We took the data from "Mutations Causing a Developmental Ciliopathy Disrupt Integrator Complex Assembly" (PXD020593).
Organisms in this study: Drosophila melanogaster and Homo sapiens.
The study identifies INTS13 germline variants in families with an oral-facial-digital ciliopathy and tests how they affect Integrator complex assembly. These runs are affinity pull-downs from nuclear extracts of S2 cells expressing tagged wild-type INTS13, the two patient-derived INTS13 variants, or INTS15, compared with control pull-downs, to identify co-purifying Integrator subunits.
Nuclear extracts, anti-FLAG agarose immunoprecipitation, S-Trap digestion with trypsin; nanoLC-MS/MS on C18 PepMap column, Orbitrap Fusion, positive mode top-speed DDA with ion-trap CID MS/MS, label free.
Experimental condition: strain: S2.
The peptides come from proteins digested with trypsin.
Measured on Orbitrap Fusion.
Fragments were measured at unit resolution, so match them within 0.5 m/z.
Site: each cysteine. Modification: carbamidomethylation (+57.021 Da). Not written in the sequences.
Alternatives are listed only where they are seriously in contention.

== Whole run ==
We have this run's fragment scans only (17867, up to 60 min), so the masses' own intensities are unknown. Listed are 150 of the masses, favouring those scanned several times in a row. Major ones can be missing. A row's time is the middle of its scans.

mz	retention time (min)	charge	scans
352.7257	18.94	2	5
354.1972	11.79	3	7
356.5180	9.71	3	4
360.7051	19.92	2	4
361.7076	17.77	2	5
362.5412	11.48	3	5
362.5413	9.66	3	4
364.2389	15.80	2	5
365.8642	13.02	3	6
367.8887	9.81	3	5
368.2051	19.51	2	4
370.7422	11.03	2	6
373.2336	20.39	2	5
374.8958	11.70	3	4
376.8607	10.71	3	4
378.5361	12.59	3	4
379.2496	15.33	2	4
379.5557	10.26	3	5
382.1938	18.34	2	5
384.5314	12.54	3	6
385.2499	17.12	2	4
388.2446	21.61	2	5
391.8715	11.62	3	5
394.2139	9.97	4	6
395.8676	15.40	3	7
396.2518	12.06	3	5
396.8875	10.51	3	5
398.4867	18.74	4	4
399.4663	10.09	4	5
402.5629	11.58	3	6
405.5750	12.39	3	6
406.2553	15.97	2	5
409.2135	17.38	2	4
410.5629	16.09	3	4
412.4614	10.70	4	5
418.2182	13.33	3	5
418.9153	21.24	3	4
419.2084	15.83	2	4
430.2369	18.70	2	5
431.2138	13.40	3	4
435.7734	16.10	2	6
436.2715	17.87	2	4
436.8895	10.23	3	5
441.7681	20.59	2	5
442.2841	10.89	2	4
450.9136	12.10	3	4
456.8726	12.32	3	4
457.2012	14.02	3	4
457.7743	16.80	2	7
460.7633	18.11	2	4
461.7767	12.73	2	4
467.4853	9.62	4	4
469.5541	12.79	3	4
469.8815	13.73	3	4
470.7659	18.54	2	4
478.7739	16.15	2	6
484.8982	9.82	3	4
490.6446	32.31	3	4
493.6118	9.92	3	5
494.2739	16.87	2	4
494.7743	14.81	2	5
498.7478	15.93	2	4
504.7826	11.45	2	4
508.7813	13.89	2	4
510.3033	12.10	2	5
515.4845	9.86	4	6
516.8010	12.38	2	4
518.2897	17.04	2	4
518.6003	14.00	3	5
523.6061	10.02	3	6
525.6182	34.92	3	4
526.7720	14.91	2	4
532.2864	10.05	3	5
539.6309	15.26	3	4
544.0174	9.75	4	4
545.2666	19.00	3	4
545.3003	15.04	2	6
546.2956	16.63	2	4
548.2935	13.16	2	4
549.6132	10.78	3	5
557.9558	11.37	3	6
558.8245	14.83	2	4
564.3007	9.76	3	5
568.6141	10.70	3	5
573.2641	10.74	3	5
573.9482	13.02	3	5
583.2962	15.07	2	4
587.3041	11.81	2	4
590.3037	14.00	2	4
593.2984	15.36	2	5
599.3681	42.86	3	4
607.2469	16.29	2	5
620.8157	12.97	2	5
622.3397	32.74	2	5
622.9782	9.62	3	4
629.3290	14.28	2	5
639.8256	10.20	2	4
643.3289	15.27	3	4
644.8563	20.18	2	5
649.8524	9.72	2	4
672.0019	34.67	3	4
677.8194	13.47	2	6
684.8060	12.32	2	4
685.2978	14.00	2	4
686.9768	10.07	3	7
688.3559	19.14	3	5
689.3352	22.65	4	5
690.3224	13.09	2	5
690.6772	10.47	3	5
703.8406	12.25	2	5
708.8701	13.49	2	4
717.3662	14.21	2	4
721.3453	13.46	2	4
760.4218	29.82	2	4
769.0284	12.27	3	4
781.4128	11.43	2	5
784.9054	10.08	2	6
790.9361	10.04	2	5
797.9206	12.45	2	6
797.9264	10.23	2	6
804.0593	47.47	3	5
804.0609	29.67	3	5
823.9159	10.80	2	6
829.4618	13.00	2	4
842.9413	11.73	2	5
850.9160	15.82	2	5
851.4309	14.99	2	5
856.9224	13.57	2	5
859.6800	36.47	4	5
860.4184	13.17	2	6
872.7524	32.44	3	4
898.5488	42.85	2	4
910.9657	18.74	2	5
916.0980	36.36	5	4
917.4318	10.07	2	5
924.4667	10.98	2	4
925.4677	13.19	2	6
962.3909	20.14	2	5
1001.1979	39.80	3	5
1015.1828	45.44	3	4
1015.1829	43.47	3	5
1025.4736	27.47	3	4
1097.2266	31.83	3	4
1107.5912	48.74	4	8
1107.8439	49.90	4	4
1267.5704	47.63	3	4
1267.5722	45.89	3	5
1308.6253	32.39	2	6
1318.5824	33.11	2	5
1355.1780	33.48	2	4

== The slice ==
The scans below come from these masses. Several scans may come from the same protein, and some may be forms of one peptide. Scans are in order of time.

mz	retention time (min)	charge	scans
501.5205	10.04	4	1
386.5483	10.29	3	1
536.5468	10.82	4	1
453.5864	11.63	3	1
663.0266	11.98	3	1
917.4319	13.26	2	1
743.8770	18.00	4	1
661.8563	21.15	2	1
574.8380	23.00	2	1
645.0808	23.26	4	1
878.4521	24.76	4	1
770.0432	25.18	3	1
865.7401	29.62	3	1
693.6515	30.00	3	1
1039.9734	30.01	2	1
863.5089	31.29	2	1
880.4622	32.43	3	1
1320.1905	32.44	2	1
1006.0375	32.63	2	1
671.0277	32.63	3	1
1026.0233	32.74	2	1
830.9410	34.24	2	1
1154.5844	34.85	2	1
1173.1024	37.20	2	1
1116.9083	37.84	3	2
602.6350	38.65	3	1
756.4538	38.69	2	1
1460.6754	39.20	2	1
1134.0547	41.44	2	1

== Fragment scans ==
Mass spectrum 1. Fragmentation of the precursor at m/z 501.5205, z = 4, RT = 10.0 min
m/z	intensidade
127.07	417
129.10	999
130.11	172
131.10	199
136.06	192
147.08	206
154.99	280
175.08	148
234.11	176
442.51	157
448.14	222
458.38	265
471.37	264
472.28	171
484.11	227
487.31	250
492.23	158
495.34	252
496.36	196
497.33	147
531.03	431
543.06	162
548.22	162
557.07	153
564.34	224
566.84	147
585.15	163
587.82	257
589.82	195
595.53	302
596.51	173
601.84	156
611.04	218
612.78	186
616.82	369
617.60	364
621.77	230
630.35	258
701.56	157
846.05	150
Putative peptide: GPSATTRPAM[+15.9949]TSAVKPTVSK
Conf.: 0.90
Not ruled out: none
Source protein: MIP15933p (Eb1-RA, D3DMK3)
Peaks accounted for:
a2+: 127.07
y1-H2O+: 129.10
y1+: 147.08
b2+: 154.99
y2+: 234.11
y5+ or y15+++: 531.03
b12++: 587.82
y16++: 846.05

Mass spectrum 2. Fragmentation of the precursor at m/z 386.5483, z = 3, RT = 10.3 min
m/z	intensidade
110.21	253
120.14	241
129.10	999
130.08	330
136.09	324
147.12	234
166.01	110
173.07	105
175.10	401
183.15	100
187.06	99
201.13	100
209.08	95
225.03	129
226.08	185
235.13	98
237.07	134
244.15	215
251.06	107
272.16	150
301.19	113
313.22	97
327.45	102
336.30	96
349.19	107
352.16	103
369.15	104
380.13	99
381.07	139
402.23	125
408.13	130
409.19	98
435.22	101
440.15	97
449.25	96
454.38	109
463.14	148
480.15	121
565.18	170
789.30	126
Putative peptide: KVDHIYTGPK
Conf.: 0.99
Not ruled out: none
Source protein: 116 kDa U5 small nuclear ribonucleoprotein component (Dmel\CG4849, Q9VAX8)
Peaks accounted for:
y1-H2O+: 129.10
imm. Y: 136.09
y1+: 147.12
y2+: 244.15
y3+: 301.19
y4+: 402.23
y7++: 408.13

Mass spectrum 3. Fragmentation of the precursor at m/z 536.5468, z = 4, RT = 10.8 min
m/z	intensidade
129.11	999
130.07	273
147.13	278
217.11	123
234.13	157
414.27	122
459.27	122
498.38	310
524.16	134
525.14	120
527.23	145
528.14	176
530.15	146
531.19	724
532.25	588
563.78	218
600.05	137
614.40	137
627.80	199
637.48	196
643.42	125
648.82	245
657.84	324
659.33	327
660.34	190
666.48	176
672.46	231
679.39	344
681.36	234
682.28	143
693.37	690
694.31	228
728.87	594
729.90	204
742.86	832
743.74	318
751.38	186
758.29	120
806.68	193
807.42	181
Relative to scan 1, this peptide measures about 140.11 Da heavier. Recurring here: that scan's y1+ and y2+. Shifted by that mass, divided by the ion's charge: that scan's b12++ to 657.84 (b13++ here).
Putative peptide: RGPSATTRPAMTSAVKPTVSK
Conf.: 0.99
Not ruled out: none
Source protein: MIP15933p (Eb1-RA, D3DMK3)
Peaks accounted for:
a1+ or y1-H2O+: 129.11
y1+: 147.13
y2-NH3+: 217.11
y2+: 234.13
b8++: 414.27
b10++: 498.38
y5+: 531.19
b11++: 563.78
b12++: 614.40
b19+++: 637.48
b13-H2O++: 648.82
b13++: 657.84
y6+: 659.33
b20+++: 666.48
b14++: 693.37
b15++: 742.86
y7+: 758.29
b16++: 807.42

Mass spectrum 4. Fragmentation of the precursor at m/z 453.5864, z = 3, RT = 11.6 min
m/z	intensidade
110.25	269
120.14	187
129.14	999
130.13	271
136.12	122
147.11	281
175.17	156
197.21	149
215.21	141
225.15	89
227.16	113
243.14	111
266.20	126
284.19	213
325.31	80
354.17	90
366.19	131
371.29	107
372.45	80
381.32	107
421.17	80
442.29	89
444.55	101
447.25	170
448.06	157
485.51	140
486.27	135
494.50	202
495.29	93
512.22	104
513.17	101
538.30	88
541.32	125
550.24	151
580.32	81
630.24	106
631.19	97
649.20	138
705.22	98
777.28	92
Putative peptide: KLEPEIHLDHK
Conf.: 0.99
Not ruled out: none
Source protein: Interleukin enhancer-binding factor 2 homolog (CG5641, Q9VG73)
Peaks accounted for:
imm. H: 110.25
y1-H2O+: 129.14
y1+: 147.11
b2-NH3+: 225.15
y2-H2O+: 266.20
y2+: 284.19
y5++: 325.31
b3-NH3+: 354.17
b3+: 371.29
y4+: 512.22
b9++: 538.30
y5+: 649.20

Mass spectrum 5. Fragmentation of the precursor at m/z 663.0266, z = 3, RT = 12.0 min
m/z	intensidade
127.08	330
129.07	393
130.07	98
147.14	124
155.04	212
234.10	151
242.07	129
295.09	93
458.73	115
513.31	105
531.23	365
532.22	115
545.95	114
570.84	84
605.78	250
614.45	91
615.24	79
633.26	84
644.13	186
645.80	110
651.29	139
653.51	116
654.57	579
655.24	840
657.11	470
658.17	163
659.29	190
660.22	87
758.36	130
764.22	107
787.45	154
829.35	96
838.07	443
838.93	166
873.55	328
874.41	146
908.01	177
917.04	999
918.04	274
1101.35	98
Compared with scan 1, this peptide measures about 15.99 Da lighter. Shared peaks include scan 1's b2+, y1+ and y2+. Shifted by that mass, divided by the ion's charge: that scan's y16++ to 838.07.
Putative peptide: GPSATTRPAMTSAVKPTVSK
Conf.: 0.99
Not ruled out: none
Source protein: MIP15933p (Eb1-RA, D3DMK3)
Peaks accounted for:
a2+: 127.08
y1-H2O+: 129.07
y1+: 147.14
b2+: 155.04
y2+: 234.10
b3+: 242.07
b4-H2O+: 295.09
y9++: 458.73
y5-H2O+: 513.31
y5+: 531.23
y5+ isotope: 532.22
b12-H2O++: 570.84
b19+++: 614.45
y19+++: 644.13
p-H2O+++: 657.11
y6+: 659.29
y6+ isotope: 660.22
y7+: 758.36
y15++: 787.45
y8+: 829.35
y16++: 838.07
y17++: 873.55
y18-H2O++: 908.01
y18++: 917.04

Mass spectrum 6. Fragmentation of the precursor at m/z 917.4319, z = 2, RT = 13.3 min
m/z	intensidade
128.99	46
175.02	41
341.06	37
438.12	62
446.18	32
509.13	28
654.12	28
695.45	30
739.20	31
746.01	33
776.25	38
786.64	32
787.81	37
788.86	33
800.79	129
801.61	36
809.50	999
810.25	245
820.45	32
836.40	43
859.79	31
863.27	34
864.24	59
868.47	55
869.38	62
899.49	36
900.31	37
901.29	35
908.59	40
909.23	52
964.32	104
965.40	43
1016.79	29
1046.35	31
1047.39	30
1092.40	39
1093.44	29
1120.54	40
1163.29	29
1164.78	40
Putative peptide: SEPN[+0.9840]GANAQTSSTTQALR
Conf.: 0.50
Not ruled out: SEPNGAN[+0.9840]AQTSSTTQALR (confidence 0.05)
Source protein: Polycomb protein Scm (Scm, Q9VHA0), if the peptide is right
Peaks accounted for (first sequence):
y1+: 175.02
y3-H2O+: 341.06
b7-NH3+: 654.12
y7+: 776.25
y16-H2O++ or y16-NH3++: 800.79
y16++: 809.50
y8+: 863.27
y9+: 964.32
y9+ isotope: 965.40
y10+: 1092.40
y10+ isotope: 1093.44

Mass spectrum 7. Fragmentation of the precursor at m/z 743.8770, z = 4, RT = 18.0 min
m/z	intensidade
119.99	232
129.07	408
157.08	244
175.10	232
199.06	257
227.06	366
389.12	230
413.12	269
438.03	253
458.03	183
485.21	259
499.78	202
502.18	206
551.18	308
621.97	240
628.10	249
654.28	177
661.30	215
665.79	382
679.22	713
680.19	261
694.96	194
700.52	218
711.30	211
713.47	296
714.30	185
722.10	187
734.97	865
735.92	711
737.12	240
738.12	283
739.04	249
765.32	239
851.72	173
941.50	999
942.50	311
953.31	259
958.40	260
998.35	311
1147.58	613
Putative peptide: HAGATLQPEGEPEAEKVETPSTGPAVIEK
Conf.: 0.90
Not ruled out: none
Source protein: Peptidyl-prolyl cis-trans isomerase E (cyp33, Q9V3G3)
Peaks accounted for:
y1-H2O+: 129.07
y3+: 389.12
b5+: 438.03
y10++: 499.78
b6+: 551.18
y18+++: 628.10
b7-H2O+: 661.30
b7+: 679.22
b7+ isotope: 680.19
b14++: 694.96
y7+: 713.47
y22+++: 765.32
y18++: 941.50
y10+: 998.35
y22++: 1147.58

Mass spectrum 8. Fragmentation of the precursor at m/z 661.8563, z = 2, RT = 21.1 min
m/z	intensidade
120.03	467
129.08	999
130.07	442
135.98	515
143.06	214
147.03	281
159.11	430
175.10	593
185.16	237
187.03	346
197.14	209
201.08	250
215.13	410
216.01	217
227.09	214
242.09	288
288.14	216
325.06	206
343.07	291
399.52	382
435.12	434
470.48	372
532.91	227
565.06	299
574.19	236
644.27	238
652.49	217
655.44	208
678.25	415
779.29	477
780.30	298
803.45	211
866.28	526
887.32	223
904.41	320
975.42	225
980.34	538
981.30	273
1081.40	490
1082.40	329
Putative peptide: AGITNSTLNYLR
Conf.: 0.99
Not ruled out: none
Source protein: Chip, isoform B (Chi, Q7KVG9)
Peaks accounted for:
b2+: 129.08
imm. Y: 135.98
y1+: 175.10
b3+: 242.09
y2+: 288.14
b4-H2O+: 325.06
b4+: 343.07
y4+: 565.06
p-H2O++: 652.49
y5+: 678.25
y6+: 779.29
y6+ isotope: 780.30
y7+: 866.28
y8+: 980.34
y8+ isotope: 981.30
y9+: 1081.40
y9+ isotope: 1082.40

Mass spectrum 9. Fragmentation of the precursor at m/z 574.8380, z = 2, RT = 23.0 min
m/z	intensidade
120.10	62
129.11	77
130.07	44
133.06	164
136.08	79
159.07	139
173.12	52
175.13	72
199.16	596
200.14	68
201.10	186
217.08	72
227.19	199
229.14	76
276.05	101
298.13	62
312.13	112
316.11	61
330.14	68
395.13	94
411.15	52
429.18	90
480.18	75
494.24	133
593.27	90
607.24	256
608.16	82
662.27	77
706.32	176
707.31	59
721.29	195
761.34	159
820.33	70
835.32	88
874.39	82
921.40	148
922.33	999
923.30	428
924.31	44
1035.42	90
Putative peptide: IISEVLVYGR
Conf.: 0.99
Not ruled out: none
Source protein: Uncharacterized protein, isoform F (Dmel\CG4004, Q9VYJ6)
Peaks accounted for:
imm. Y: 136.08
y1+: 175.13
a2+: 199.16
b2+: 227.19
y3+: 395.13
y4+: 494.24
y5+: 607.24
y5+ isotope: 608.16
y6+: 706.32
y6+ isotope: 707.31
y7+: 835.32
y8+: 922.33
y8+ isotope: 923.30
y9+: 1035.42

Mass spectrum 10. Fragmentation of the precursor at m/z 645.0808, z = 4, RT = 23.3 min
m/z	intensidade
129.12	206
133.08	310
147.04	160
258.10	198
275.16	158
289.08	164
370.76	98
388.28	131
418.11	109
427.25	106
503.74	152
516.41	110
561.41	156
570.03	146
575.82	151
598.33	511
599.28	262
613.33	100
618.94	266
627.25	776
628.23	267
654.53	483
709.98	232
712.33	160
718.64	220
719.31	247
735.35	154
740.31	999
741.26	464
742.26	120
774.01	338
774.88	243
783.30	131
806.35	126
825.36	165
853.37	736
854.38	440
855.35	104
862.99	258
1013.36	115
Putative peptide: LRDIEILCQEADDAEAHPIIQK
Conf.: 0.99
Not ruled out: none
Source protein: MIP15933p (Eb1-RA, D3DMK3)
Peaks accounted for:
y1+: 147.04
y2-NH3+: 258.10
y2+: 275.16
b6++: 370.76
y3+: 388.28
b7++: 427.25
y9++: 503.74
y10++: 561.41
y15+++: 575.82
y5+: 598.33
y5+ isotope: 599.28
y16+++: 613.33
y11++: 618.94
b5+: 627.25
b5+ isotope: 628.23
y12++: 654.53
y13-H2O++: 709.98
a6+: 712.33
y13++: 719.31
y6+: 735.35
b6+: 740.31
b6+ isotope: 741.26
y14-H2O++: 774.01
y14++: 783.30
y7+: 806.35
b7+: 853.37
b7+ isotope: 854.38
y15++: 862.99
b8+: 1013.36

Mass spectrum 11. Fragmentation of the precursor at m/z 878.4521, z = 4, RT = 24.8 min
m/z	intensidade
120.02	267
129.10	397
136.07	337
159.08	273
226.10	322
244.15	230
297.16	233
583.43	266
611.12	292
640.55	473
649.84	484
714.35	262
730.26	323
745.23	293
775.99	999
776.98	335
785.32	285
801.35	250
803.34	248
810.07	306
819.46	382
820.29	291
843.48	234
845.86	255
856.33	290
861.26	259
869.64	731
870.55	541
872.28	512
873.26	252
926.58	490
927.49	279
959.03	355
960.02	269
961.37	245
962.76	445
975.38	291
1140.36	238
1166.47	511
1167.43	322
Putative peptide: AATAPAGAAATAGASPSYTAITSPVSTPTSALANSHLR
Conf.: 0.90
Not ruled out: none
Source protein: Polycomb protein Scm (Scm, Q9VHA0)
Peaks accounted for:
imm. Y: 136.07
b3+: 244.15
b8+: 611.12
y15++: 775.99
y7+: 810.07
y16++: 819.46
y18++: 926.58
b15+: 1140.36
y11+: 1166.47
y11+ isotope: 1167.43

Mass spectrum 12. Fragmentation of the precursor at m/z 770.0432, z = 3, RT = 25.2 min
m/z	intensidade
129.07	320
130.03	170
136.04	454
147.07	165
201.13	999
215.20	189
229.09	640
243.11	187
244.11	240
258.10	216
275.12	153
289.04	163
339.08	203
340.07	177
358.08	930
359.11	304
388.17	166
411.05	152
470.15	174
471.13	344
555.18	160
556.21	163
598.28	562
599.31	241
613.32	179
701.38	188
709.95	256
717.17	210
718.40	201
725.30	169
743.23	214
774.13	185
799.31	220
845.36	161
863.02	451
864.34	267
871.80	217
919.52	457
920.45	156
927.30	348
Compared with scan 10, this peptide measures about 269.19 Da lighter. The peaks in common include scan 10's y1+, y2+, y3+, y5+, y15++ and y16+++. Moved by the same mass: that scan's b5+ to 358.08 (b3+ here), b6+ to 471.13 (b4+ here).
Putative peptide: DIEILCQEADDAEAHPIIQK
Conf.: 0.90
Not ruled out: none
Source protein: MIP15933p (Eb1-RA, D3DMK3)
Peaks accounted for:
y1-H2O+: 129.07
y1+: 147.07
a2+: 201.13
b2+: 229.09
y2-NH3+: 258.10
y2+: 275.12
b3+: 358.08
b3+ isotope: 359.11
y3+: 388.17
b4+: 471.13
a5+: 556.21
y5+: 598.28
y5+ isotope: 599.31
y16+++: 613.32
y13-H2O++: 709.95
y15++: 863.02
y16++: 919.52

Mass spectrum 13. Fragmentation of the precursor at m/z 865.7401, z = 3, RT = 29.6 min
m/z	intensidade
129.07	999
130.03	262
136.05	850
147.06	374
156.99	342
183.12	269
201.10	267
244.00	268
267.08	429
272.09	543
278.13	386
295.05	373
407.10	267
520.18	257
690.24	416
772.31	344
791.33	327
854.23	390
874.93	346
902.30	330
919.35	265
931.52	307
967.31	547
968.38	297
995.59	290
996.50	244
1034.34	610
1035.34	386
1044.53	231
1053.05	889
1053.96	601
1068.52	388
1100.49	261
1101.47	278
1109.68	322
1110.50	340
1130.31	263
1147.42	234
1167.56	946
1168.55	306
Putative peptide: AATN[+0.9840]GHSVDIYSCALDQTGLLEMK
Conf.: 0.90
Not ruled out: none
Source protein: Protein transport protein SEC23 (Sec23, A0A0B4K5Z8)
Peaks accounted for:
y1-H2O+: 129.07
imm. Y: 136.05
y1+: 147.06
b3+: 244.00
y2+: 278.13
y3+: 407.10
y4+: 520.18
y6+: 690.24
b15-H2O++: 772.31
y7+: 791.33
b9+: 854.23
y8+: 919.35
b10+: 967.31
b10+ isotope: 968.38
y9+: 1034.34
y9+ isotope: 1035.34
b11+: 1130.31
y10+: 1147.42

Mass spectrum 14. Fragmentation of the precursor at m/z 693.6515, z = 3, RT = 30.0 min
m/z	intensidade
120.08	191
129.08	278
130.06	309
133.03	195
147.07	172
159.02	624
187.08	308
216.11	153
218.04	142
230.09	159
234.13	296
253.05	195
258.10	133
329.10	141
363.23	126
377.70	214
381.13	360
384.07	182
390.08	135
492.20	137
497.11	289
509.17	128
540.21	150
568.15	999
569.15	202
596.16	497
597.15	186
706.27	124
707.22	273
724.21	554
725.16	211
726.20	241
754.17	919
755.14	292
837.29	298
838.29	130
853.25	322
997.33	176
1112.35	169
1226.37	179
Putative peptide: HDMLAWVNDCLQSQFSK
Conf.: 0.99
Not ruled out: none
Source protein: MIP15933p (Eb1-RA, D3DMK3)
Peaks accounted for:
imm. F: 120.08
y1-H2O+: 129.08
y1+: 147.07
imm. W: 159.02
y2-H2O+: 216.11
y2+: 234.13
b2+: 253.05
b6++: 377.70
y3+: 381.13
b3+: 384.07
y4-NH3+: 492.20
b4+: 497.11
y4+: 509.17
b5+: 568.15
b5+ isotope: 569.15
y5+: 596.16
y5+ isotope: 597.15
y6-H2O+: 706.27
y6-NH3+: 707.22
y6+: 724.21
y6+ isotope: 725.16
a6+: 726.20
b6+: 754.17
b6+ isotope: 755.14
y7+: 837.29
y7+ isotope: 838.29
b7+: 853.25
y8+: 997.33
y9+: 1112.35
y10+: 1226.37

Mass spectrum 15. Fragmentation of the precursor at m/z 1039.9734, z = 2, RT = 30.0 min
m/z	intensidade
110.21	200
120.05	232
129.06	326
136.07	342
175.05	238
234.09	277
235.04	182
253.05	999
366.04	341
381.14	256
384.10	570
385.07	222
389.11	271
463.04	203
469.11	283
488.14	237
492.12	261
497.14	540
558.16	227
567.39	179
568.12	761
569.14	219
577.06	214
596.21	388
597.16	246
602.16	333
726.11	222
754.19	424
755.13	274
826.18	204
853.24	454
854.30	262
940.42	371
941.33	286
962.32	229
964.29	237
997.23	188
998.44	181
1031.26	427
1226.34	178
Same neutral mass as scan 14, at another charge and at about the same time. The peaks in common include scan 14's b4+, b5+, b6+, b7+, y2+, y3+, y5+ and y10+.
Putative peptide: HDMLAWVNDCLQSQFSK
Conf.: 0.99
Not ruled out: none
Source protein: MIP15933p (Eb1-RA, D3DMK3)
Peaks accounted for:
imm. F: 120.05
y1-H2O+: 129.06
y2+: 234.09
b2+: 253.05
b3-H2O+: 366.04
y3+: 381.14
b3+: 384.10
a4+: 469.11
y4-NH3+: 492.12
b4+: 497.14
b5+: 568.12
b5+ isotope: 569.14
y5+: 596.21
b6+: 754.19
b7+: 853.24
b7+ isotope: 854.30
y16-H2O++: 962.32
p-H2O++: 1031.26
y10+: 1226.34

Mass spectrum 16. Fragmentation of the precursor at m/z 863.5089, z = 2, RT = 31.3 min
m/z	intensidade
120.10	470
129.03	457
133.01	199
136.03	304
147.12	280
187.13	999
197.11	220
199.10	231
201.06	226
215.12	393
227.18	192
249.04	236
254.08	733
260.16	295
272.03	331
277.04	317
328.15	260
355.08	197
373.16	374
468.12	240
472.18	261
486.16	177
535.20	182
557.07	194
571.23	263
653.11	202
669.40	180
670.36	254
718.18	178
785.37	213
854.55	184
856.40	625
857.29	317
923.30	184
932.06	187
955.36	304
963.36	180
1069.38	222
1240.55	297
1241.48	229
Putative peptide: GTILTGNNVADVVVILK
Conf.: 0.99
Not ruled out: none
Source protein: Interleukin enhancer-binding factor 2 homolog (CG5641, Q9VG73)
Peaks accounted for:
y1-H2O+: 129.03
y1+: 147.12
b3-H2O+: 254.08
y2+: 260.16
b3+: 272.03
y3-H2O+: 355.08
y3+: 373.16
b5-H2O+: 468.12
y4+: 472.18
b5+: 486.16
y10++: 535.20
y5+: 571.23
y6+: 670.36
y7+: 785.37
p-H2O++: 854.55
y8+: 856.40
y8+ isotope: 857.29
b10-H2O+: 923.30
y9+: 955.36
y10+: 1069.38
y12+: 1240.55
y12+ isotope: 1241.48

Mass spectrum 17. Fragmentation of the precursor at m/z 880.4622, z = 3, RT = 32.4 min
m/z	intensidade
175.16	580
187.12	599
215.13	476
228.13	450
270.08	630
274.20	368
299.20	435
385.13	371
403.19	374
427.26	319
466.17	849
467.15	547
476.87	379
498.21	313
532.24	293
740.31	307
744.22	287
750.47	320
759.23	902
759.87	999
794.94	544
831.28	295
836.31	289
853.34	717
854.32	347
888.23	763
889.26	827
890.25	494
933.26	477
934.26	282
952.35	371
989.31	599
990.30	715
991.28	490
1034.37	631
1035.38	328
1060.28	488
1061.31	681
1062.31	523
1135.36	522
Putative peptide: VQAVLDNLVVAPGDLTTCQLEEVR
Conf.: 0.99
Not ruled out: none
Source protein: Interleukin enhancer-binding factor 2 homolog (CG5641, Q9VG73)
Peaks accounted for:
y1+: 175.16
b2+: 228.13
y2+: 274.20
b3+: 299.20
y3+: 403.19
y4+: 532.24
b7+: 740.31
b15-H2O++ or b15-NH3++: 744.22
y13++: 759.23
y14++: 794.94
b8-NH3+: 836.31
b8+: 853.34
b8+ isotope: 854.32
y7+: 933.26
y7+ isotope: 934.26
b9+: 952.35
y8+: 1034.37
y8+ isotope: 1035.38
y9+: 1135.36

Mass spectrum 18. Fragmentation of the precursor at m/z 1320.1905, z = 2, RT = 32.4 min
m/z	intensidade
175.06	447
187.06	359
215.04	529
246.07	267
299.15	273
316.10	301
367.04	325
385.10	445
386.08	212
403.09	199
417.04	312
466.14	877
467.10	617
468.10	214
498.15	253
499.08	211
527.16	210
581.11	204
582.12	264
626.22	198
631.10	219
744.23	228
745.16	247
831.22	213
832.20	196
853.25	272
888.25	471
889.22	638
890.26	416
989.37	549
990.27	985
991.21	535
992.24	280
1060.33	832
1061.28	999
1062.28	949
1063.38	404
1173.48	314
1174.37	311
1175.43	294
The same neutral mass as scan 17, at another charge and at about the same time. Recurring here: that scan's b3+, b8+, y1+ and y3+.
Putative peptide: VQAVLDNLVVAPGDLTTCQLEEVR
Conf.: 0.60
Not ruled out: none
Source protein: Interleukin enhancer-binding factor 2 homolog (CG5641, Q9VG73), if the peptide is right
Peaks accounted for:
y1+: 175.06
b3+: 299.15
y3+: 403.09
b6+: 626.22
b8+: 853.25

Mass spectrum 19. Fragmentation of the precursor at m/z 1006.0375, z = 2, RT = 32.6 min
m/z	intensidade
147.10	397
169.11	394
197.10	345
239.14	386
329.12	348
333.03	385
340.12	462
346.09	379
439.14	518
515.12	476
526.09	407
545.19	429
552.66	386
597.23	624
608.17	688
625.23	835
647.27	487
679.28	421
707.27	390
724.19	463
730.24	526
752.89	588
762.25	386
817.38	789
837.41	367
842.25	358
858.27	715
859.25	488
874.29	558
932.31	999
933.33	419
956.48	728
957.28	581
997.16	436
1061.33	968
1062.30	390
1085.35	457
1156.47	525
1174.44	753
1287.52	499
Putative peptide: VPAGNWVLIEGIDQCIVK
Conf.: 0.99
Not ruled out: none
Source protein: 116 kDa U5 small nuclear ribonucleoprotein component (Dmel\CG4849, Q9VAX8)
Peaks accounted for:
y1+: 147.10
a2+: 169.11
b2+: 197.10
b5+: 439.14
b6-NH3+: 608.17
b6+: 625.23
y5+: 647.27
b7+: 724.19
y6+: 762.25
b8+: 837.41
y8+: 932.31
y8+ isotope: 933.33
y17++: 956.48
p-H2O++: 997.16
y9+: 1061.33
y9+ isotope: 1062.30
y10+: 1174.44
y11+: 1287.52

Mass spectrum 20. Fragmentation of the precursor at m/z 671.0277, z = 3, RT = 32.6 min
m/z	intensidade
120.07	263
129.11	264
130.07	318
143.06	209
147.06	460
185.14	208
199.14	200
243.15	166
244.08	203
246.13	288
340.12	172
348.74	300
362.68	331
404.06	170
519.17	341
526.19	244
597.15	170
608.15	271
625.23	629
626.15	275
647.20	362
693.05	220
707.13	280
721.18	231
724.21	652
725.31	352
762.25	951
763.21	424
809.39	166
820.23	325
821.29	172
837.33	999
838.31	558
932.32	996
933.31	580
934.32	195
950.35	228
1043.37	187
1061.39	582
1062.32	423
Same neutral mass as scan 19, at another charge and at about the same time. The peaks in common include scan 19's b7+, b8+, y1+, y5+, y6+, y8+ and y9+.
Putative peptide: VPAGNWVLIEGIDQCIVK
Conf.: 0.99
Not ruled out: none
Source protein: 116 kDa U5 small nuclear ribonucleoprotein component (Dmel\CG4849, Q9VAX8)
Peaks accounted for:
y1+: 147.06
y2+: 246.13
b7++: 362.68
y4+: 519.17
a6+: 597.15
b6-NH3+: 608.15
b6+ or b12++: 625.23
y5+: 647.20
b7+: 724.21
b7+ isotope: 725.31
y6+: 762.25
y6+ isotope: 763.21
a8+: 809.39
b8+: 837.33
b8+ isotope: 838.31
y8+: 932.32
y8+ isotope: 933.31
b9+: 950.35
y9-H2O+: 1043.37
y9+: 1061.39
y9+ isotope: 1062.32

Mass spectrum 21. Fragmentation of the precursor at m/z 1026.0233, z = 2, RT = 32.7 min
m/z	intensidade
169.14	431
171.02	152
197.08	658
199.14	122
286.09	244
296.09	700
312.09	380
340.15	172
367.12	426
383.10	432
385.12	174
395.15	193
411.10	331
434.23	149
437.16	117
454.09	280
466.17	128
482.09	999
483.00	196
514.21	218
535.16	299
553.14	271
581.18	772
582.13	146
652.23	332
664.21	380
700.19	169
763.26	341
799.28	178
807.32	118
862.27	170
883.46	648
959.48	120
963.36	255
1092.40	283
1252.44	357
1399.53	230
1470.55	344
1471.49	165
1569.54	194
Putative peptide: VADPVVAFCETVVETSSLK
Conf.: 0.99
Not ruled out: none
Source protein: 116 kDa U5 small nuclear ribonucleoprotein component (Dmel\CG4849, Q9VAX8)
Peaks accounted for:
b2+: 171.02
b3+: 286.09
b4+: 383.10
y4+: 434.23
a5+: 454.09
b5+: 482.09
b5+ isotope: 483.00
y5+: 535.16
a6+: 553.14
b6+: 581.18
b6+ isotope: 582.13
b7+: 652.23
y6+: 664.21
y12++: 700.19
y7+: 763.26
b8+: 799.28
y8+: 862.27
y16++: 883.46
b9+: 959.48
y9+: 963.36
y10+: 1092.40
y11+: 1252.44
y12+: 1399.53
y13+: 1470.55
y13+ isotope: 1471.49
y14+: 1569.54

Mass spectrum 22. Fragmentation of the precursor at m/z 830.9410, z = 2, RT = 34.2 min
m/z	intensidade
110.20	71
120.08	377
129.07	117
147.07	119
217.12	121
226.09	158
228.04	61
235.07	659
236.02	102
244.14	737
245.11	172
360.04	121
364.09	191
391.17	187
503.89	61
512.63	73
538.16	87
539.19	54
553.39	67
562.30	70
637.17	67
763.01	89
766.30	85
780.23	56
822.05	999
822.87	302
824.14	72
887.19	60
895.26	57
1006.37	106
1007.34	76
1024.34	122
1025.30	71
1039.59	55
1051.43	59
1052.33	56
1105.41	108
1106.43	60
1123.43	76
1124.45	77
Putative peptide: HPFDLTLAEVFFPK
Conf.: 0.99
Not ruled out: none
Source protein: Interleukin enhancer-binding factor 2 homolog (CG5641, Q9VG73)
Peaks accounted for:
imm. F: 120.08
y1-H2O+: 129.07
y1+: 147.07
b2-H2O+: 217.12
y2-H2O+: 226.09
b2+: 235.07
y2+: 244.14
b3-H2O+: 364.09
y3+: 391.17
b9++: 512.63
y4+: 538.16
b10++: 562.30
y5+: 637.17
y6+: 766.30
p-H2O++: 822.05
b7+: 824.14
b8+: 895.26
b9-H2O+: 1006.37
b9-H2O+ isotope: 1007.34
b9+: 1024.34
b9+ isotope: 1025.30
y9+: 1051.43
b10-H2O+: 1105.41
b10-H2O+ isotope: 1106.43
b10+: 1123.43

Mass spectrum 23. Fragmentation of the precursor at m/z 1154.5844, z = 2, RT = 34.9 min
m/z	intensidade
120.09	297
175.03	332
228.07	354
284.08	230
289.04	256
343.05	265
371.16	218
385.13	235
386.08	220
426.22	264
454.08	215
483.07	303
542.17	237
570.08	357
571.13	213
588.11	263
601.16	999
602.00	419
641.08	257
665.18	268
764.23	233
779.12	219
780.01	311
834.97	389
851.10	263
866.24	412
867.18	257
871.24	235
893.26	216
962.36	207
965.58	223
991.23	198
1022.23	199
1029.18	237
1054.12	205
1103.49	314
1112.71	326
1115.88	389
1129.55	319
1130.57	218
Putative peptide: STGAALSIAVGLLECTYPNTGGR
Conf.: 0.90
Not ruled out: none
Source protein: Protein transport protein SEC23 (Sec23, A0A0B4K5Z8)
Peaks accounted for:
y1+: 175.03
b3-H2O+: 228.07
y3+: 289.04
b6-H2O+: 483.07
b7-H2O+: 570.08
b7+: 588.11
y6+: 601.16
y6+ isotope: 602.00
y7+: 764.23
b10+: 871.24

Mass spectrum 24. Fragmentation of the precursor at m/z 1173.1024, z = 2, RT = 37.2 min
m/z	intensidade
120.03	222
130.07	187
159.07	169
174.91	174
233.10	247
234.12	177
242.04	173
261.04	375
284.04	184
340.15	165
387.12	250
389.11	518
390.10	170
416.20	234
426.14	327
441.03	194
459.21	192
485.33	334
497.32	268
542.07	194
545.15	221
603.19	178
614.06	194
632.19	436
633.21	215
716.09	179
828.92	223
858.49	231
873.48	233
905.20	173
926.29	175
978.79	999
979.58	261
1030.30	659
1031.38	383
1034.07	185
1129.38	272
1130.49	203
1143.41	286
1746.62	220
Putative peptide: FLQPIGQCDAALGDLLSELQR via the M+1 peak
Conf.: 0.99
Not ruled out: none
Source protein: Protein transport protein SEC23 (Sec23, A0A0B4K5Z8)
Peaks accounted for:
y1+: 174.91
a2+: 233.10
b2+: 261.04
b3+: 389.11
b3+ isotope: 390.10
y3+: 416.20
y4+: 545.15
y5+: 632.19
y5+ isotope: 633.21
y7+: 858.49
y16++: 873.48
b8-H2O+: 926.29
y18++: 978.79
y9+: 1030.30
y9+ isotope: 1031.38
y10+: 1143.41

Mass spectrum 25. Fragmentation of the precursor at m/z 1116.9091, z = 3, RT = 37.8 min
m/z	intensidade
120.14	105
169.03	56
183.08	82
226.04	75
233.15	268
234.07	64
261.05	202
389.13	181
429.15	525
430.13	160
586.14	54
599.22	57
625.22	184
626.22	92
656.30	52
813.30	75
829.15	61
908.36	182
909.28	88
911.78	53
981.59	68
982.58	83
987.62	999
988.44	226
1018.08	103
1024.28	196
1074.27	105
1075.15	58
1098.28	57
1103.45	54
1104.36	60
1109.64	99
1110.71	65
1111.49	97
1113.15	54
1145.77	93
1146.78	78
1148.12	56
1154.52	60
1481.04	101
Putative peptide: FLQPIGQCDAALGDLLSELQRDPWPVPQGK
Conf.: 0.90
Not ruled out: none
Source protein: Protein transport protein SEC23 (Sec23, A0A0B4K5Z8)
Peaks accounted for:
imm. F: 120.14
a2+: 233.15
b2+: 261.05
b3+: 389.13
y4+: 429.15
y4+ isotope: 430.13
b5+: 599.22
y6+: 625.22
y6+ isotope: 626.22
b6+: 656.30
y8+: 908.36
y8+ isotope: 909.28
y27+++: 987.62
y18++: 1018.08
y28-H2O+++: 1024.28
y19++: 1074.27
y21++: 1145.77
b21-H2O++: 1154.52
y27++: 1481.04

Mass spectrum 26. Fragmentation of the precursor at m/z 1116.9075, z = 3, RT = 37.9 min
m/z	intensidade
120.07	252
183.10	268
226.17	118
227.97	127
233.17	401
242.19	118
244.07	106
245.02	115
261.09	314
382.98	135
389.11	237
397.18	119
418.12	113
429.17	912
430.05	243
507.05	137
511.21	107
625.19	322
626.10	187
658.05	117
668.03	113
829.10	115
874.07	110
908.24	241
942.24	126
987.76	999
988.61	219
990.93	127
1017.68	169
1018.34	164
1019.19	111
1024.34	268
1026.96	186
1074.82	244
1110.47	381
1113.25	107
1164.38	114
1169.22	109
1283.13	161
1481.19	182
The same precursor as scan 25 and at about the same time. Shared peaks include scan 25's b2+, b3+, y4+, y6+, y18++, y27++ and y27+++.
Putative peptide: FLQPIGQCDAALGDLLSELQRDPWPVPQGK
Conf.: 0.90
Not ruled out: none
Source protein: Protein transport protein SEC23 (Sec23, A0A0B4K5Z8)
Peaks accounted for:
imm. F: 120.07
a2+: 233.17
b2-NH3+ or b4++: 244.07
b2+: 261.09
b3+: 389.11
y4+: 429.17
y4+ isotope: 430.05
y5-NH3+: 511.21
y6+: 625.19
y27+++: 987.76
y18++: 1018.34
y19++: 1074.82
y20++: 1110.47
y23++: 1283.13
y27++: 1481.19

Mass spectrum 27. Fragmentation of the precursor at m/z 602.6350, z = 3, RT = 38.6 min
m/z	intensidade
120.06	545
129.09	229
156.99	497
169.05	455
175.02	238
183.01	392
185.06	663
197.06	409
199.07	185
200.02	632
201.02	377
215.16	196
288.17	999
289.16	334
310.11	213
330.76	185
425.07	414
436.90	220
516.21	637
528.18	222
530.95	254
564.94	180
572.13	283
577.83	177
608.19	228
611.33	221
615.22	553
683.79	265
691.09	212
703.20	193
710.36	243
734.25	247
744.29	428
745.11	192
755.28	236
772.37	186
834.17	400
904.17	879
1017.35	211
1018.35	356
Putative peptide: AQPVIDFMCEVLDIR
Conf.: 0.99
Not ruled out: none
Source protein: Protein argonaute-1 (AGO1, Q32KD4)
Peaks accounted for:
imm. F: 120.06
y1-H2O+: 156.99
y1+: 175.02
b2-NH3+: 183.01
b2+: 200.02
y2+: 288.17
y4+: 516.21
y5+: 615.22
y6+: 744.29
y6+ isotope: 745.11
y12++: 755.28
y8-H2O+: 1017.35

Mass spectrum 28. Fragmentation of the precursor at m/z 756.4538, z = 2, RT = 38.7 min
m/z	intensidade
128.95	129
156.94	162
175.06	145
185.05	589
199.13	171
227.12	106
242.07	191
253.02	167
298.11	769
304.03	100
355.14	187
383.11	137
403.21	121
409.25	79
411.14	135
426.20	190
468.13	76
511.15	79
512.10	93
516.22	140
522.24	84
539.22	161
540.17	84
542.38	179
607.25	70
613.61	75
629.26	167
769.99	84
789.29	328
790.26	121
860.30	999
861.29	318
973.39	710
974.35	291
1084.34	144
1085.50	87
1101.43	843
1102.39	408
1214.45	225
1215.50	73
Putative peptide: IALLQLACLLVER
Conf.: 0.99
Not ruled out: none
Source protein: Transcription-associated protein 1 (Nipped-A, Q8I8U7)
Peaks accounted for:
y1-H2O+ or a2+: 156.94
y1+: 175.06
b2+: 185.05
b3+: 298.11
y2+: 304.03
a4+: 383.11
y3+: 403.21
b4+: 411.14
a5+: 511.15
y4+: 516.22
b5-NH3+: 522.24
b5+: 539.22
y9-H2O++: 542.38
y5+: 629.26
y6+: 789.29
y6+ isotope: 790.26
y7+: 860.30
y7+ isotope: 861.29
y8+: 973.39
y8+ isotope: 974.35
y9+: 1101.43
y9+ isotope: 1102.39
y10+: 1214.45
y10+ isotope: 1215.50

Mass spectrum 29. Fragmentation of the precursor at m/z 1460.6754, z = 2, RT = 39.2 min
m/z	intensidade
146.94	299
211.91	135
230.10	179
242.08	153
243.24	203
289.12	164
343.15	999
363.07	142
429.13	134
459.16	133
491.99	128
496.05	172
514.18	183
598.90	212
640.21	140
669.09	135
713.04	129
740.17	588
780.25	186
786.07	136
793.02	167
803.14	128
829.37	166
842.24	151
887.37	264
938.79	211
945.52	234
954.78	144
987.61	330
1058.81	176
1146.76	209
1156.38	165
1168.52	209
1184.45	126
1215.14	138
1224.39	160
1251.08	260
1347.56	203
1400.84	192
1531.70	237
Putative peptide: IEELCTGAAYCQFMDMLFPNSVPVK
Conf.: 0.90
Not ruled out: none
Source protein: MIP15933p (Eb1-RA, D3DMK3)
Peaks accounted for:
y1+: 146.94
b2+: 243.24
y3+: 343.15
y7+: 740.17
b7+: 803.14
y8+: 887.37
b9+: 945.52

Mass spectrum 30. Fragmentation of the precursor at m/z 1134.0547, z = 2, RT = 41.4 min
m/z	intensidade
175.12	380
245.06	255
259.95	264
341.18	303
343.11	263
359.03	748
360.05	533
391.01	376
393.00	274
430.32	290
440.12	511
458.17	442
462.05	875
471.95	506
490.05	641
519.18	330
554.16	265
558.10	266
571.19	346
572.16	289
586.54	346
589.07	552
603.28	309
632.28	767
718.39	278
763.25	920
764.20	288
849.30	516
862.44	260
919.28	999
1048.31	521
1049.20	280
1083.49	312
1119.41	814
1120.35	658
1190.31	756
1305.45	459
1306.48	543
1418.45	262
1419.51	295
Putative peptide: MSDGVVLFIDAAEGVMLNTER
Conf.: 0.99
Not ruled out: none
Source protein: 116 kDa U5 small nuclear ribonucleoprotein component (Dmel\CG4849, Q9VAX8)
Peaks accounted for:
y1+: 175.12
b4+: 391.01
a5+: 462.05
b5-H2O+: 471.95
b5+: 490.05
y4+: 519.18
b6-H2O+: 571.19
b6+: 589.07
y5+: 632.28
y6+: 763.25
y6+ isotope: 764.20
b8+: 849.30
y7+: 862.44
y8+: 919.28
y9+: 1048.31
y9+ isotope: 1049.20
y10+: 1119.41
y10+ isotope: 1120.35
y11+: 1190.31
y12+: 1305.45
y13+: 1418.45

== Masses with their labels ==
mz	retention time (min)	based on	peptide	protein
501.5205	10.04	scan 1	GPSATTRPAM[+15.9949]TSAVKPTVSK	Eb1-RA
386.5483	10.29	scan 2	KVDHIYTGPK	116 kDa U5 small nuclear ribonucleoprotein component (Q9VAX8)
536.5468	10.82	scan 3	RGPSATTRPAMTSAVKPTVSK	Eb1-RA
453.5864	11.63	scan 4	KLEPEIHLDHK	CG5641
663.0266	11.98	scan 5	GPSATTRPAMTSAVKPTVSK	Eb1-RA
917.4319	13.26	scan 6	SEPN[+0.9840]GANAQTSSTTQALR (uncertain)	Scm, if the peptide is right
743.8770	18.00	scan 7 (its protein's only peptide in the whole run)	HAGATLQPEGEPEAEKVETPSTGPAVIEK	cyp33 (rests on one peptide)
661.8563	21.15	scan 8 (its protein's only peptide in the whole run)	AGITNSTLNYLR	Chi (rests on one peptide)
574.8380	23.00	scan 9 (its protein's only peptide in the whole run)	IISEVLVYGR	Uncharacterized protein, isoform F (Q9VYJ6) (rests on one peptide)
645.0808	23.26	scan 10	LRDIEILCQEADDAEAHPIIQK	Eb1-RA
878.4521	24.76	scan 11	AATAPAGAAATAGASPSYTAITSPVSTPTSALANSHLR	Scm
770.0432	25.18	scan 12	DIEILCQEADDAEAHPIIQK	Eb1-RA
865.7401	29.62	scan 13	AATN[+0.9840]GHSVDIYSCALDQTGLLEMK	Sec23
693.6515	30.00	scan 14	HDMLAWVNDCLQSQFSK	Eb1-RA
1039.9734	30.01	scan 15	HDMLAWVNDCLQSQFSK	Eb1-RA
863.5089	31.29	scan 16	GTILTGNNVADVVVILK	CG5641
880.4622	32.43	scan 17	VQAVLDNLVVAPGDLTTCQLEEVR	CG5641
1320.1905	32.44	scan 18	VQAVLDNLVVAPGDLTTCQLEEVR (uncertain)	CG5641, if the peptide is right
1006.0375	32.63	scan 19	VPAGNWVLIEGIDQCIVK	116 kDa U5 small nuclear ribonucleoprotein component (Q9VAX8)
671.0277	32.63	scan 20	VPAGNWVLIEGIDQCIVK	116 kDa U5 small nuclear ribonucleoprotein component (Q9VAX8)
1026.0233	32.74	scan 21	VADPVVAFCETVVETSSLK	116 kDa U5 small nuclear ribonucleoprotein component (Q9VAX8)
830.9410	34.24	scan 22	HPFDLTLAEVFFPK	CG5641
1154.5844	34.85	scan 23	STGAALSIAVGLLECTYPNTGGR	Sec23
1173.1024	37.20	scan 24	FLQPIGQCDAALGDLLSELQR via the M+1 peak	Sec23
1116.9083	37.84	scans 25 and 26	FLQPIGQCDAALGDLLSELQRDPWPVPQGK	Sec23
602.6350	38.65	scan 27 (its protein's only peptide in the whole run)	AQPVIDFMCEVLDIR	AGO1 (rests on one peptide)
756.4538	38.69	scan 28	IALLQLACLLVER	Nipped-A
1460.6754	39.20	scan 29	IEELCTGAAYCQFMDMLFPNSVPVK	Eb1-RA
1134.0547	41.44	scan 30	MSDGVVLFIDAAEGVMLNTER	116 kDa U5 small nuclear ribonucleoprotein component (Q9VAX8)

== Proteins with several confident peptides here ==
- Scans 1, 3, 5, 10, 12, 14, 15 and 29: 6 peptides of MIP15933p (Eb1-RA, D3DMK3). These scans cover residues 45-86, 186-206 and 272-293 of its 318 residues.
- Scans 2, 19, 20, 21 and 30: 4 peptides of 116 kDa U5 small nuclear ribonucleoprotein component (Dmel\CG4849, Q9VAX8). These scans cover residues 223-243, 451-460, 547-564 and 658-676 of its 975 residues.
- Scans 4, 16, 17 and 22: 4 peptides of Interleukin enhancer-binding factor 2 homolog (CG5641, Q9VG73). These scans cover residues 28-41, 81-104, 112-128 and 193-203 of its 396 residues. Scan 18 may belong here too.
- Scans 13, 23, 24, 25 and 26: 4 peptides of Protein transport protein SEC23 (Sec23, A0A0B4K5Z8). These scans cover residues 237-266, 271-293 and 346-369 of its 781 residues.